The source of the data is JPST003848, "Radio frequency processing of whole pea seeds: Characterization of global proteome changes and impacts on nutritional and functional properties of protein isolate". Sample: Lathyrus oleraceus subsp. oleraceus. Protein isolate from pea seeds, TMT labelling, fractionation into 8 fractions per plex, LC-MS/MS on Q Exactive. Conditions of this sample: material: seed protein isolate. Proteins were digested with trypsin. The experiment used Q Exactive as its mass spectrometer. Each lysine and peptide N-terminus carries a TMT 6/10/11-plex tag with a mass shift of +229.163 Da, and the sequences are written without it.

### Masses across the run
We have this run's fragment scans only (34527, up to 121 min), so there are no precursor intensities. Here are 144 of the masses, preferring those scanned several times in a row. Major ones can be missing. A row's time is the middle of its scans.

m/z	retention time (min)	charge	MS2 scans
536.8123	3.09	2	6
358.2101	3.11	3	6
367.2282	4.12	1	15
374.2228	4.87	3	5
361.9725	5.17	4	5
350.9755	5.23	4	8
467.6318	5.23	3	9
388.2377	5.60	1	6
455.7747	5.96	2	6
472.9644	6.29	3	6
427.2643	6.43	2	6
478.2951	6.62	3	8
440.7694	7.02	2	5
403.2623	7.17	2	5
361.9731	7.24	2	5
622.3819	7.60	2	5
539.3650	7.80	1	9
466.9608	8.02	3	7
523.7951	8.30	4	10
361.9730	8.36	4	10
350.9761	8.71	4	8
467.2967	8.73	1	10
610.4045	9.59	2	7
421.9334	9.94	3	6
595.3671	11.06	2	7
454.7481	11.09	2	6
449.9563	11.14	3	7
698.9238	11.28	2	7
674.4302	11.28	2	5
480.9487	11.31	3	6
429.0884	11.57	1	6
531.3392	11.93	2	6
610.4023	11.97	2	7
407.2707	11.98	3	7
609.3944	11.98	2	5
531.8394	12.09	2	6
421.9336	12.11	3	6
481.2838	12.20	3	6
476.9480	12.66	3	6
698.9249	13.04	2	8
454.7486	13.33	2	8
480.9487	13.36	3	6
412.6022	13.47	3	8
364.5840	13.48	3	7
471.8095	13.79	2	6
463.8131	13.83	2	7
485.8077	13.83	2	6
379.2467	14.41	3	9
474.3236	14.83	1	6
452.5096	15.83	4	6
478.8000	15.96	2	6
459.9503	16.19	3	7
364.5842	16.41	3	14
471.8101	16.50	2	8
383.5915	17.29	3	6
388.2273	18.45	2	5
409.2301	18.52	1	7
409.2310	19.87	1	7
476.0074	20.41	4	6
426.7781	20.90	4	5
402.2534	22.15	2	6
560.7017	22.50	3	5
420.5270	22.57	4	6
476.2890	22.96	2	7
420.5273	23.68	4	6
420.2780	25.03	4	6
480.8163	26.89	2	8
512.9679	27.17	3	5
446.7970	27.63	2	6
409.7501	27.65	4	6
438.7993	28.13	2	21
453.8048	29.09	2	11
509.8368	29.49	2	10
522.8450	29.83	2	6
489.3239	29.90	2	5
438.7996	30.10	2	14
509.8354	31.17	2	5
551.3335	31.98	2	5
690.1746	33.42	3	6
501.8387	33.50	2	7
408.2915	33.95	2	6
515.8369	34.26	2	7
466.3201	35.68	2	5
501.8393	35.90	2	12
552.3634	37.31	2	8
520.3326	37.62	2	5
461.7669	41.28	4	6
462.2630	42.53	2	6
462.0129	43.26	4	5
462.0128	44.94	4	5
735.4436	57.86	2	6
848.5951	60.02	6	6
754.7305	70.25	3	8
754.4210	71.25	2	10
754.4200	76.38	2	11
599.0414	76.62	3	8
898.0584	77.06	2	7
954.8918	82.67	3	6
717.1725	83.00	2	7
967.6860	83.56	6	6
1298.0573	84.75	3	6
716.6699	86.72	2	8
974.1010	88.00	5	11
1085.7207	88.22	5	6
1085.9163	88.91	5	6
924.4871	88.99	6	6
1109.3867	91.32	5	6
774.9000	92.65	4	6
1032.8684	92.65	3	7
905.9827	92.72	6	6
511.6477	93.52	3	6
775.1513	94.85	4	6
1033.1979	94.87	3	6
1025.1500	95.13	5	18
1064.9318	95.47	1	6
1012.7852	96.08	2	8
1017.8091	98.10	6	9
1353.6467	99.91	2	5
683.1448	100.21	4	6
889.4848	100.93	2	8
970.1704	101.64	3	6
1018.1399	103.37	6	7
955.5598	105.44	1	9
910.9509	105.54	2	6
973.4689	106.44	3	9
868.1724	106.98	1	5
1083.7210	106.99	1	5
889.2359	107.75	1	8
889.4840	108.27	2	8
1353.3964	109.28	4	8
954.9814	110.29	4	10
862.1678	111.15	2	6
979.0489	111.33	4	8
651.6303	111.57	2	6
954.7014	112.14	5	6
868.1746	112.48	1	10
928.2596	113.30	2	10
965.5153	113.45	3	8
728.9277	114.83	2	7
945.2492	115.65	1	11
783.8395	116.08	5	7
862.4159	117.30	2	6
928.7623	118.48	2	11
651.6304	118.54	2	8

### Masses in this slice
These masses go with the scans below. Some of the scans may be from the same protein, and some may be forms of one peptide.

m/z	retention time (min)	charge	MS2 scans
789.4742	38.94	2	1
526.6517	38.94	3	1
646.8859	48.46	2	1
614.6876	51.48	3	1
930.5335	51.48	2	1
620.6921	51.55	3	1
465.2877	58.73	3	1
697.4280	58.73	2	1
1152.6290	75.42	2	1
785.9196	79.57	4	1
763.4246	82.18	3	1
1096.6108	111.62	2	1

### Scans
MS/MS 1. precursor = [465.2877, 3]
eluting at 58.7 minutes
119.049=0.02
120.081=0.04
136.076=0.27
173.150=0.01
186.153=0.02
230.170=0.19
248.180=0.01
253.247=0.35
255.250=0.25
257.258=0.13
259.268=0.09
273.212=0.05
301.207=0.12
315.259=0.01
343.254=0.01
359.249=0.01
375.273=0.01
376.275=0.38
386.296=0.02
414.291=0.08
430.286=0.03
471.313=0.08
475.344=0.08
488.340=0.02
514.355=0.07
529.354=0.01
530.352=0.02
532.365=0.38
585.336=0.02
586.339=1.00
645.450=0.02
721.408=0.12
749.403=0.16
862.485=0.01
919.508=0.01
Suggested sequence: ALGDYLGVK
Probability: 0.99
Peak labels: {"imm. Y": 136.076, "tag ion": 230.170, "a(1)": 273.212, "b(1)": 301.207, "y(1)-NH3": 359.249, "y(1)": 376.275, "a(2)": 386.296, "b(2)": 414.291, "b(3)": 471.313, "y(2)": 475.344, "y(3)-H2O": 514.355, "y(3)": 532.365, "b(4)": 586.339, "y(4)": 645.450, "a(5)": 721.408, "b(5)": 749.403, "b(6)": 862.485, "b(7)": 919.508}

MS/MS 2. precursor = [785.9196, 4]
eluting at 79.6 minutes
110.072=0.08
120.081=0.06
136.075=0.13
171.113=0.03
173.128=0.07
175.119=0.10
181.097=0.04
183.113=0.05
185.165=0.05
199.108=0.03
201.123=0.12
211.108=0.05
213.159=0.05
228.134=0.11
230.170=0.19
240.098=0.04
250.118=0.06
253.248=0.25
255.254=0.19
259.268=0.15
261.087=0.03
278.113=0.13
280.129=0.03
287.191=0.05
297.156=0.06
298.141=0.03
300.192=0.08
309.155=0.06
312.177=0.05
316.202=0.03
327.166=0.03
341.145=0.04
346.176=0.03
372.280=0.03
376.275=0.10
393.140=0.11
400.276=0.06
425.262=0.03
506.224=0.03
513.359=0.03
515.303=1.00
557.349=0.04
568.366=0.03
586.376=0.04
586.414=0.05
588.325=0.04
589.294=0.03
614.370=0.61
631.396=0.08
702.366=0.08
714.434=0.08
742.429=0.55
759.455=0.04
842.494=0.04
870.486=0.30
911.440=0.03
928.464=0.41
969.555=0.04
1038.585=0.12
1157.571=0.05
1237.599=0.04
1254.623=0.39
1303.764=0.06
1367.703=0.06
Suggested sequence: GIDVQQVSLVINYDLPTQPENYLHR
Probability: 0.99
Peak labels: {"imm. H": 110.072, "imm. Y": 136.075, "internal PT-CO": 171.113, "internal SL-CO": 173.128, "y(1)": 175.119, "internal PT-H2O": 181.097, "internal SL-H2O": 183.113, "internal LV-CO": 185.165, "internal PT": 199.108, "internal SL": 201.123, "internal LV": 213.159, "internal VQ": 228.134, "tag ion": 230.170, "internal NY-CO": 250.118, "internal NY": 278.113, "b(1)": 287.191, "internal VSL": 300.192, "internal PTQ-H2O": 309.155, "y(2)": 312.177, "internal PTQ": 327.166, "internal PEN": 341.145, "a(2)": 372.280, "internal NYD": 393.140, "b(2)": 400.276, "y(3)": 425.262, "internal INYD": 506.224, "b(3)": 515.303, "a(4)": 586.376, "y(4)": 588.325, "b(4)": 614.370, "y(5)": 702.366, "a(5)": 714.434, "b(5)": 742.429, "a(6)": 842.494, "b(6)": 870.486, "y(7)-NH3": 911.440, "y(7)": 928.464, "b(7)": 969.555, "b(8)-H2O": 1038.585, "y(9)": 1157.571, "y(10)-NH3": 1237.599, "y(10)": 1254.623, "y(11)": 1367.703}

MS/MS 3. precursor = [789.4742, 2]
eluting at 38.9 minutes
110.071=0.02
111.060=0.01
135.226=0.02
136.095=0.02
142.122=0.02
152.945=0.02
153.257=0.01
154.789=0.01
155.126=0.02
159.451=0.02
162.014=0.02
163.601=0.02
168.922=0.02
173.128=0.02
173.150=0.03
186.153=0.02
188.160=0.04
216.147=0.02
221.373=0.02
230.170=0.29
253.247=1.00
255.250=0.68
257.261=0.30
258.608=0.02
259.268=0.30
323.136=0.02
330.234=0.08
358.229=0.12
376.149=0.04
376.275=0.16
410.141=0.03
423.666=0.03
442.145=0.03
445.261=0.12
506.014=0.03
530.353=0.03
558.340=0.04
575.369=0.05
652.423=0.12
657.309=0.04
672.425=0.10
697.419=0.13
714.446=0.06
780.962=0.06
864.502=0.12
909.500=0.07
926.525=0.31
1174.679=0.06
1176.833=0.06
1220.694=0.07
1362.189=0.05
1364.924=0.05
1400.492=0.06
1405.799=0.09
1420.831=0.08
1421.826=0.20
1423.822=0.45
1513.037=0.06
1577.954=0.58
Suggested sequence: QSLRPDYIK
Probability: 0.99
Peak labels: {"tag ion": 230.170, "a(1)": 330.234, "b(1)": 358.229, "internal PDY": 376.149, "y(1)": 376.275, "b(2)": 445.261, "a(3)": 530.353, "b(3)": 558.340, "y(3)": 652.423, "b(4)-NH3": 697.419, "b(4)": 714.446, "prec-NH3 2+": 780.962, "y(5)": 864.502, "b(6)-NH3": 909.500, "b(6)": 926.525}

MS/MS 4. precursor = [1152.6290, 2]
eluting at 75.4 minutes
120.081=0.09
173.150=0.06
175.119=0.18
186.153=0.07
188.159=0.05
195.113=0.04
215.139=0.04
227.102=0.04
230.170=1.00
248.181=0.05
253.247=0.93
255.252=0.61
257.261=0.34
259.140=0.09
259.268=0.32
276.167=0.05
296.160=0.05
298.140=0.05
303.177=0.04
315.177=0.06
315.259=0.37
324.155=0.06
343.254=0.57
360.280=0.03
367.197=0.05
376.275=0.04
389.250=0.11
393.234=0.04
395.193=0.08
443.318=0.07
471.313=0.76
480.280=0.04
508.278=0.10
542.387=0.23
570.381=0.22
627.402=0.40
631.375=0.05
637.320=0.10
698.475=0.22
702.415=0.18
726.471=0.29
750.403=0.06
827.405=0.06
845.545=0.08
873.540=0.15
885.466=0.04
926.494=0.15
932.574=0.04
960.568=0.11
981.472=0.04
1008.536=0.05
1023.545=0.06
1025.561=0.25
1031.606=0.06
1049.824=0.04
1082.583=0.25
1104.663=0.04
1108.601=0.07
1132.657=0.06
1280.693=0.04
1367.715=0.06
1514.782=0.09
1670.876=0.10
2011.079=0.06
Suggested sequence: IQVGVFSATM(ox)PPEALEITR
Probability: 0.99
Peak labels: {"imm. F": 120.081, "y(1)": 175.119, "internal PP": 195.113, "internal IT": 215.139, "internal PE": 227.102, "tag ion": 230.170, "y(2)-NH3": 259.140, "y(2)": 276.167, "internal PEA": 298.140, "a(1)": 315.259, "internal PPE": 324.155, "b(1)": 343.254, "y(3)": 389.250, "internal PPEA": 395.193, "a(2)": 443.318, "b(2)": 471.313, "internal PPEAL": 508.278, "a(3)": 542.387, "b(3)": 570.381, "b(4)": 627.402, "y(5)": 631.375, "y(11) 2+": 637.320, "a(5)": 698.475, "y(6)": 702.415, "b(5)": 726.471, "a(6)": 845.545, "b(6)": 873.540, "a(7)": 932.574, "b(7)": 960.568, "y(9)-NH3": 1008.536, "y(9)": 1025.561, "b(8)": 1031.606, "a(9)": 1104.663, "y(10)-CH4SO": 1108.601, "b(9)": 1132.657, "y(13)-CH4SO": 1367.715, "y(14)-CH4SO": 1514.782, "y(16)-CH4SO": 1670.876, "b(17)-H2O": 2011.079}

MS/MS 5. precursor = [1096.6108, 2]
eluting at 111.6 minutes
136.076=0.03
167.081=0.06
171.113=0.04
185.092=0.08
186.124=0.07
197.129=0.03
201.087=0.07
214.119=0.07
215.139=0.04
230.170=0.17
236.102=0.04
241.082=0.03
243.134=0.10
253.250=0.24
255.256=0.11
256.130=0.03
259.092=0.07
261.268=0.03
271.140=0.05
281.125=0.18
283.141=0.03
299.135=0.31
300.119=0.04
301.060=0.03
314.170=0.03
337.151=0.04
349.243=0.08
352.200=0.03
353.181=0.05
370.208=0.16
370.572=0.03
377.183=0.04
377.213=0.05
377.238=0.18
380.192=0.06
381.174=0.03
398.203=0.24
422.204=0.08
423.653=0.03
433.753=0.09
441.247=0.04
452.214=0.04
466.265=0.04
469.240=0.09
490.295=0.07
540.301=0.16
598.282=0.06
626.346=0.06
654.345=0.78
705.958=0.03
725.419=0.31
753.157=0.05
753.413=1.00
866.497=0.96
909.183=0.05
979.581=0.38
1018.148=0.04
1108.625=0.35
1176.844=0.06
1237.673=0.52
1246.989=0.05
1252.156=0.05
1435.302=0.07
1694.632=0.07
Suggested sequence: FYNVLIEELPSNVAELL
Probability: 0.98
Peak labels: {"imm. Y": 136.076, "internal PS-H2O": 167.081, "internal VA": 171.113, "internal PS": 185.092, "internal NV-CO": 186.124, "internal AE": 201.087, "internal NV": 214.119, "internal IE-CO": 215.139, "tag ion": 230.170, "internal EE-H2O": 241.082, "internal IE": 243.134, "internal EE": 259.092, "internal PSN-H2O": 281.125, "internal PSN": 299.135, "internal AEL": 314.170, "a(1)": 349.243, "internal YNV": 377.183, "b(1)": 377.238, "internal PSNV": 398.203, "internal PSNVA": 469.240, "b(2)": 540.301, "internal PSNVAE": 598.282, "a(3)": 626.346, "b(3)": 654.345, "a(4)": 725.419, "b(4)": 753.413, "b(5)": 866.497, "b(6)": 979.581, "b(7)": 1108.625, "b(8)": 1237.673}

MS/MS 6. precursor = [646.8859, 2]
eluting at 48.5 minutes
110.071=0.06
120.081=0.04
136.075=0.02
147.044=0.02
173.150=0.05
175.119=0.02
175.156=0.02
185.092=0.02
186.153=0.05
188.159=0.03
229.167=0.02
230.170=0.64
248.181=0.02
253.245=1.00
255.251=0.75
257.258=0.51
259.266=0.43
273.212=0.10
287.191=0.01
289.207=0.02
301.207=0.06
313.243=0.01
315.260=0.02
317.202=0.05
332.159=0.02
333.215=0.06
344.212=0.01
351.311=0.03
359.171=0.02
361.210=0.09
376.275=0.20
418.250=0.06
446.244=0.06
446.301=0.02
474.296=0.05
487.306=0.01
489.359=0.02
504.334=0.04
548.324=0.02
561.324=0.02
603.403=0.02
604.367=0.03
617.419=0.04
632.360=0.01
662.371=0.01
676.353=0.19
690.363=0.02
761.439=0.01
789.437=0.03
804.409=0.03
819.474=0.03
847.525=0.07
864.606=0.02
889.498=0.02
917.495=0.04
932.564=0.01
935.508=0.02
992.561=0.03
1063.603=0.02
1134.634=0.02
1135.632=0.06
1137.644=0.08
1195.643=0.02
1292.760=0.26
Suggested sequence: MLSDIQK
Probability: 0.90
Peak labels: {"tag ion": 230.170, "a(1)": 333.215, "b(1)": 361.210, "y(1)": 376.275, "a(2)": 446.301, "b(2)": 474.296, "y(2)-NH3": 487.306, "y(2)": 504.334, "b(3)": 561.324, "y(3)": 617.419, "b(4)": 676.353, "a(5)": 761.439, "b(5)": 789.437, "y(5)": 819.474, "a(6)": 889.498, "b(6)": 917.495, "y(6)": 932.564, "prec": 1292.760}

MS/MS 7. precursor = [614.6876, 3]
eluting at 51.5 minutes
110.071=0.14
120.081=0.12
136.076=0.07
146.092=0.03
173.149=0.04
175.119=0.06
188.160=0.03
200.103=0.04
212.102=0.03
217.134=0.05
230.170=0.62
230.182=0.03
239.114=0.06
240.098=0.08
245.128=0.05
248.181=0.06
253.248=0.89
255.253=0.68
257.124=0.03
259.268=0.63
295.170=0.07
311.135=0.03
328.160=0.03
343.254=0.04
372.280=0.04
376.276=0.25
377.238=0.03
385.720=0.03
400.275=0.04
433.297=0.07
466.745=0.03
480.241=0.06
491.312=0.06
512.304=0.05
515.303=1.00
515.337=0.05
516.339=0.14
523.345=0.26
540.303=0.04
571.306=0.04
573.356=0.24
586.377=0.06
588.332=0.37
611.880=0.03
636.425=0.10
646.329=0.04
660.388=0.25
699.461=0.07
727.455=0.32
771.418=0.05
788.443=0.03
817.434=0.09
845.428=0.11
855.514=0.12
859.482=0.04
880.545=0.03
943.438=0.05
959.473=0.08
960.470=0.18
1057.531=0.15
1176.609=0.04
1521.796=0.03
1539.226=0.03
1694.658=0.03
Suggested sequence: GLDVIQQAQSGT(-h2o)GK
Probability: 0.90
Peak labels: {"tag ion": 230.170, "internal QQA": 328.160, "a(2)": 372.280, "y(1)": 376.276, "y(6)-H2O 2+": 385.720, "b(2)": 400.275, "y(2)": 433.297, "b(3)": 515.303, "y(3)": 516.339, "y(4)": 573.356, "y(5)": 660.388, "a(5)": 699.461, "b(5)": 727.455, "y(6)-NH3": 771.418, "y(6)": 788.443, "b(6)": 855.514, "y(7)": 859.482}

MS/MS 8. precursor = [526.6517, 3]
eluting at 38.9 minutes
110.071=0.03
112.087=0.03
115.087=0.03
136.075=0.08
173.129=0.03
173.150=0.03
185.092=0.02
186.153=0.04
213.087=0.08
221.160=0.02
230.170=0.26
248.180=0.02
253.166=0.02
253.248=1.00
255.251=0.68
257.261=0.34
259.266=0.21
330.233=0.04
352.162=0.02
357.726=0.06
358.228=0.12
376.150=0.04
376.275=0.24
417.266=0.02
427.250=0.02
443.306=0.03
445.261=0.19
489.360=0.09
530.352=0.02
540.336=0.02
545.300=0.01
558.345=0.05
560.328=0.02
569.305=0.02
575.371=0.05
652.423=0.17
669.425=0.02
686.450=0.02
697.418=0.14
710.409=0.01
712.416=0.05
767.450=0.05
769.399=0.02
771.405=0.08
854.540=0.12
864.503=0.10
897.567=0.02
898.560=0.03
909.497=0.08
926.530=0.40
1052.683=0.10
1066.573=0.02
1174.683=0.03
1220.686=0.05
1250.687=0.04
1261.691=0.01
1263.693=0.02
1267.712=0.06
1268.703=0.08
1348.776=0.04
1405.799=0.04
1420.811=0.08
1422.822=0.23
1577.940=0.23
The same neutral mass as scan 3, at another charge and at about the same time. The peaks in common include scan 3's b(1), b(2), b(3), b(6), y(1), y(3) and y(5).
Suggested sequence: QSLRPDYIK
Probability: 0.99
Peak labels: {"imm. R-NH3": 112.087, "imm. Y": 136.075, "tag ion": 230.170, "a(1)": 330.233, "b(4) 2+": 357.726, "b(1)": 358.228, "internal PDY": 376.150, "y(1)": 376.275, "a(2)": 417.266, "b(2)-H2O": 427.250, "b(2)": 445.261, "y(2)": 489.360, "a(3)": 530.352, "b(3)-H2O": 540.336, "b(7) 2+": 545.300, "b(3)": 558.345, "y(3)": 652.423, "b(4)-NH3": 697.418, "y(4)": 767.450, "y(5)": 864.503, "b(6)-NH3": 909.497, "b(6)": 926.530, "prec": 1577.940}

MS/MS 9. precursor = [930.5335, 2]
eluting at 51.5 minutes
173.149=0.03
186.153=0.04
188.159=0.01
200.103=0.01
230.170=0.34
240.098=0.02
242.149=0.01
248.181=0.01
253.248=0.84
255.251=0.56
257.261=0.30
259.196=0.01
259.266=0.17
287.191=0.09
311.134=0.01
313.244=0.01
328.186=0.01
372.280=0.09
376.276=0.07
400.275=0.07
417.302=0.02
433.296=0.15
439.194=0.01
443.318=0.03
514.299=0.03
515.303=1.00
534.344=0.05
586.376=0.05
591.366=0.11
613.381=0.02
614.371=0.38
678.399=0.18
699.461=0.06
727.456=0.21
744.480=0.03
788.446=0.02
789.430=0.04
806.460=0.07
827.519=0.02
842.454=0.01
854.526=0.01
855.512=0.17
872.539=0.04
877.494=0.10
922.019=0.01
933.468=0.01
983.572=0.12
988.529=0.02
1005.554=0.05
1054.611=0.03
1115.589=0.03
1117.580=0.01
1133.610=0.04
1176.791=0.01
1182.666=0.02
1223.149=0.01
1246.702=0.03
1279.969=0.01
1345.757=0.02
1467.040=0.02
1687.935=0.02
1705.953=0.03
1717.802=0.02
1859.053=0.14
Compared with scan 7, the neutral mass is about 18.01 Da heavier. Shared peaks include scan 7's b(2), b(3), b(5), b(6), y(1) and y(2). Shifted by that mass: that scan's y(3) to 534.344, y(4) to 591.366, y(5) to 678.399, y(6) to 806.460, y(7) to 877.494.
Suggested sequence: GLDVIQQAQSGTGK
Probability: 0.99
Peak labels: {"internal QA": 200.103, "tag ion": 230.170, "internal IQ": 242.149, "a(1)": 259.196, "b(1)": 287.191, "internal LDV": 328.186, "a(2)": 372.280, "y(1)": 376.276, "b(2)": 400.275, "y(2)": 433.296, "b(3)": 515.303, "y(3)": 534.344, "a(4)": 586.376, "y(4)": 591.366, "b(4)": 614.371, "y(5)": 678.399, "a(5)": 699.461, "b(5)": 727.456, "y(6)-H2O": 788.446, "y(6)-NH3": 789.430, "y(6)": 806.460, "a(6)": 827.519, "b(6)": 855.512, "y(7)": 877.494, "prec-NH3 2+": 922.019, "b(7)": 983.572, "y(8)-NH3": 988.529, "y(8)": 1005.554, "b(8)": 1054.611, "y(9)": 1133.610, "b(9)": 1182.666, "y(10)": 1246.702, "y(11)": 1345.757}

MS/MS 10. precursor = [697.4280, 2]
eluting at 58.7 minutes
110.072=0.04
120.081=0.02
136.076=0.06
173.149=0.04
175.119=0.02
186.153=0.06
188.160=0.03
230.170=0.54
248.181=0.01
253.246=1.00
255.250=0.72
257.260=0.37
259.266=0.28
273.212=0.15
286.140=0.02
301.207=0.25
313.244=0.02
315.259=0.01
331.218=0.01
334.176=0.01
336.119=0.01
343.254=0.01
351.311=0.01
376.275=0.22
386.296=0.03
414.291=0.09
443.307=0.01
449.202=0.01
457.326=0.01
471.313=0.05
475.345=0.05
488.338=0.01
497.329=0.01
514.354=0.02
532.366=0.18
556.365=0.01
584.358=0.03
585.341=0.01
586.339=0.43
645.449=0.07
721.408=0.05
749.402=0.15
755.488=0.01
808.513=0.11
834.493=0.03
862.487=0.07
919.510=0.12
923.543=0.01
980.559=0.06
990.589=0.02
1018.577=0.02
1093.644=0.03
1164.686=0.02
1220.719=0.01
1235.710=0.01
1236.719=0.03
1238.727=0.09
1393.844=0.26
The same neutral mass as scan 1, at another charge and at about the same time. Recurring here: scan 1's b(4), b(5), b(6), b(7), y(1), y(2), y(3) and y(4).
Suggested sequence: ALGDYLGVK
Probability: 0.99
Peak labels: {"imm. Y": 136.076, "tag ion": 230.170, "a(1)": 273.212, "internal LGD": 286.140, "b(1)": 301.207, "internal YLG": 334.176, "internal GDY": 336.119, "y(1)": 376.275, "a(2)": 386.296, "b(2)": 414.291, "internal LGDY": 449.202, "b(3)": 471.313, "y(2)": 475.345, "y(3)-H2O": 514.354, "y(3)": 532.366, "b(4)": 586.339, "y(4)": 645.449, "a(5)": 721.408, "b(5)": 749.402, "y(5)": 808.513, "a(6)": 834.493, "b(6)": 862.487, "b(7)": 919.510, "y(6)": 923.543, "y(7)": 980.559, "a(8)": 990.589, "b(8)": 1018.577, "y(8)": 1093.644, "prec": 1393.844}

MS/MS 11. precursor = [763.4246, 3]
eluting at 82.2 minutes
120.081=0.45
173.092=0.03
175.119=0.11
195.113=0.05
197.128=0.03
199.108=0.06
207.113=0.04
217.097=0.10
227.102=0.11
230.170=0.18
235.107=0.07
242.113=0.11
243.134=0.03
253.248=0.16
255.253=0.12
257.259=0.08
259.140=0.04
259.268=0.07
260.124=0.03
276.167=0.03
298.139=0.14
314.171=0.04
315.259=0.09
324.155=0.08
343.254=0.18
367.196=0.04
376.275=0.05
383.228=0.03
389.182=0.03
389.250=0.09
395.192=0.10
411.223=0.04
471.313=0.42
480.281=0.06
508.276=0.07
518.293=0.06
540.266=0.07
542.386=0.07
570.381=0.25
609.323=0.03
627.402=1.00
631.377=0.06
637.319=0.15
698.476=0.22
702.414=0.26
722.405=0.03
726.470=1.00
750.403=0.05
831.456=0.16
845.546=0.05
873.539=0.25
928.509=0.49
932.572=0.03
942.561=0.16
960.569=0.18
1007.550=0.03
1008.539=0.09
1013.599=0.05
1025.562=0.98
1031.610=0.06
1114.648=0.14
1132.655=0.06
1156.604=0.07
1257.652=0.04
Relative to scan 4, this peptide measures about 15.99 Da lighter. Shared peaks include that scan's b(8), b(9), y(1), y(2), y(3), y(5), y(6) and y(9).
Suggested sequence: IQVGVFSATMPPEALEITR
Probability: 0.99
Peak labels: {"imm. F": 120.081, "internal AT": 173.092, "y(1)": 175.119, "internal PP": 195.113, "internal PE-CO": 199.108, "internal FS-CO": 207.113, "internal FS-H2O": 217.097, "internal PE": 227.102, "tag ion": 230.170, "internal FS": 235.107, "internal SAT-H2O": 242.113, "internal LE": 243.134, "y(2)-NH3": 259.140, "internal SAT": 260.124, "y(2)": 276.167, "internal PEA": 298.139, "internal EAL": 314.171, "a(1)": 315.259, "internal PPE": 324.155, "b(1)": 343.254, "y(3)": 389.250, "internal PPEA": 395.192, "internal PEAL": 411.223, "b(2)": 471.313, "internal PPEAL": 508.276, "y(4)": 518.293, "internal PEALE": 540.266, "a(3)": 542.386, "b(3)": 570.381, "b(4)": 627.402, "y(5)": 631.377, "internal PPEALE": 637.319, "a(5)": 698.476, "y(6)": 702.414, "b(5)": 726.470, "y(7)": 831.456, "a(6)": 845.546, "b(6)": 873.539, "y(8)": 928.509, "a(7)": 932.572, "b(7)-H2O": 942.561, "b(7)": 960.569, "y(9)-H2O": 1007.550, "y(9)-NH3": 1008.539, "b(8)-H2O": 1013.599, "y(9)": 1025.562, "b(8)": 1031.610, "b(9)-H2O": 1114.648, "b(9)": 1132.655, "y(10)": 1156.604, "y(11)": 1257.652}

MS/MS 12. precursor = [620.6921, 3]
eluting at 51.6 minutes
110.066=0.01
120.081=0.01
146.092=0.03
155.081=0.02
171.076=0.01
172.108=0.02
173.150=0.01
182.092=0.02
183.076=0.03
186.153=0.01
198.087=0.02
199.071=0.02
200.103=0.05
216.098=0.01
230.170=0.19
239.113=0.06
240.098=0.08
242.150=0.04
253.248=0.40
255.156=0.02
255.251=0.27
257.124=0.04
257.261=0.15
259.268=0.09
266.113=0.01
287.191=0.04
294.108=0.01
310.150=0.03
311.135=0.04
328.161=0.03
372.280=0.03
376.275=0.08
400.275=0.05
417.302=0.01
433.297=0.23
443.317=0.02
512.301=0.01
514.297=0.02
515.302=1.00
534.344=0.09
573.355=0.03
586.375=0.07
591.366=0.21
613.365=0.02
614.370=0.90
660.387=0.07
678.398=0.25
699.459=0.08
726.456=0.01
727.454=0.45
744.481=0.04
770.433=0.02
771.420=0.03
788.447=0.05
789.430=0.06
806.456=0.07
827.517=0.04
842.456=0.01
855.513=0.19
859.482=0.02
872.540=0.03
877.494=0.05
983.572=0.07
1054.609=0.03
Same neutral mass as scan 9, in a different charge state and at about the same time. Shared peaks include scan 9's b(8), y(1), y(2), y(3), y(4), y(5), y(6) and y(7).
Suggested sequence: GLDVIQQAQSGTGK
Probability: 0.99
Peak labels: {"internal QA-CO": 172.108, "internal QS-H2O": 198.087, "internal QA": 200.103, "internal QS": 216.098, "tag ion": 230.170, "internal IQ": 242.150, "internal QQ": 257.124, "b(1)": 287.191, "internal QQA": 328.161, "a(2)": 372.280, "y(1)": 376.275, "b(2)": 400.275, "y(2)": 433.297, "b(3)": 515.302, "y(3)": 534.344, "y(4)-H2O": 573.355, "a(4)": 586.375, "y(4)": 591.366, "b(4)": 614.370, "y(5)-H2O": 660.387, "y(5)": 678.398, "a(5)": 699.459, "b(5)": 727.454, "y(6)-H2O": 788.447, "y(6)-NH3": 789.430, "y(6)": 806.456, "a(6)": 827.517, "b(6)": 855.513, "y(7)-H2O": 859.482, "y(7)": 877.494, "b(7)": 983.572, "b(8)": 1054.609}

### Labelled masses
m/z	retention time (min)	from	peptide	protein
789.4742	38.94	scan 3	QSLRPDYIK	RNA helicase (Q8H1A5)
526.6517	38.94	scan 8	QSLRPDYIK	RNA helicase (Q8H1A5)
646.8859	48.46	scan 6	MLSDIQK	a variant or close relative of RNA helicase (Q8H1A5)
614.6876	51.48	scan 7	GLDVIQQAQSGT(-h2o)GK	RNA helicase (Q8H1A5)
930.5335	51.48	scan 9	GLDVIQQAQSGTGK	RNA helicase (Q8H1A5)
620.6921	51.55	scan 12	GLDVIQQAQSGTGK	RNA helicase (Q8H1A5)
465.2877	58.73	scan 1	ALGDYLGVK	RNA helicase (Q8H1A5)
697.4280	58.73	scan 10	ALGDYLGVK	RNA helicase (Q8H1A5)
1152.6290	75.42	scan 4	IQVGVFSATM(ox)PPEALEITR	RNA helicase (Q8H1A5)
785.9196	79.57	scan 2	GIDVQQVSLVINYDLPTQPENYLHR	RNA helicase (Q8H1A5)
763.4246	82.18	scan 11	IQVGVFSATMPPEALEITR	RNA helicase (Q8H1A5)
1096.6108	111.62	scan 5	FYNVLIEELPSNVAELL	RNA helicase (Q8H1A5)

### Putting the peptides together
- Scans 1, 2, 3, 4, 5, 6, 7, 8, 9, 10, 11 and 12: 7 peptides of RNA helicase (KIW84_013648, Q8H1A5) or of its close relatives.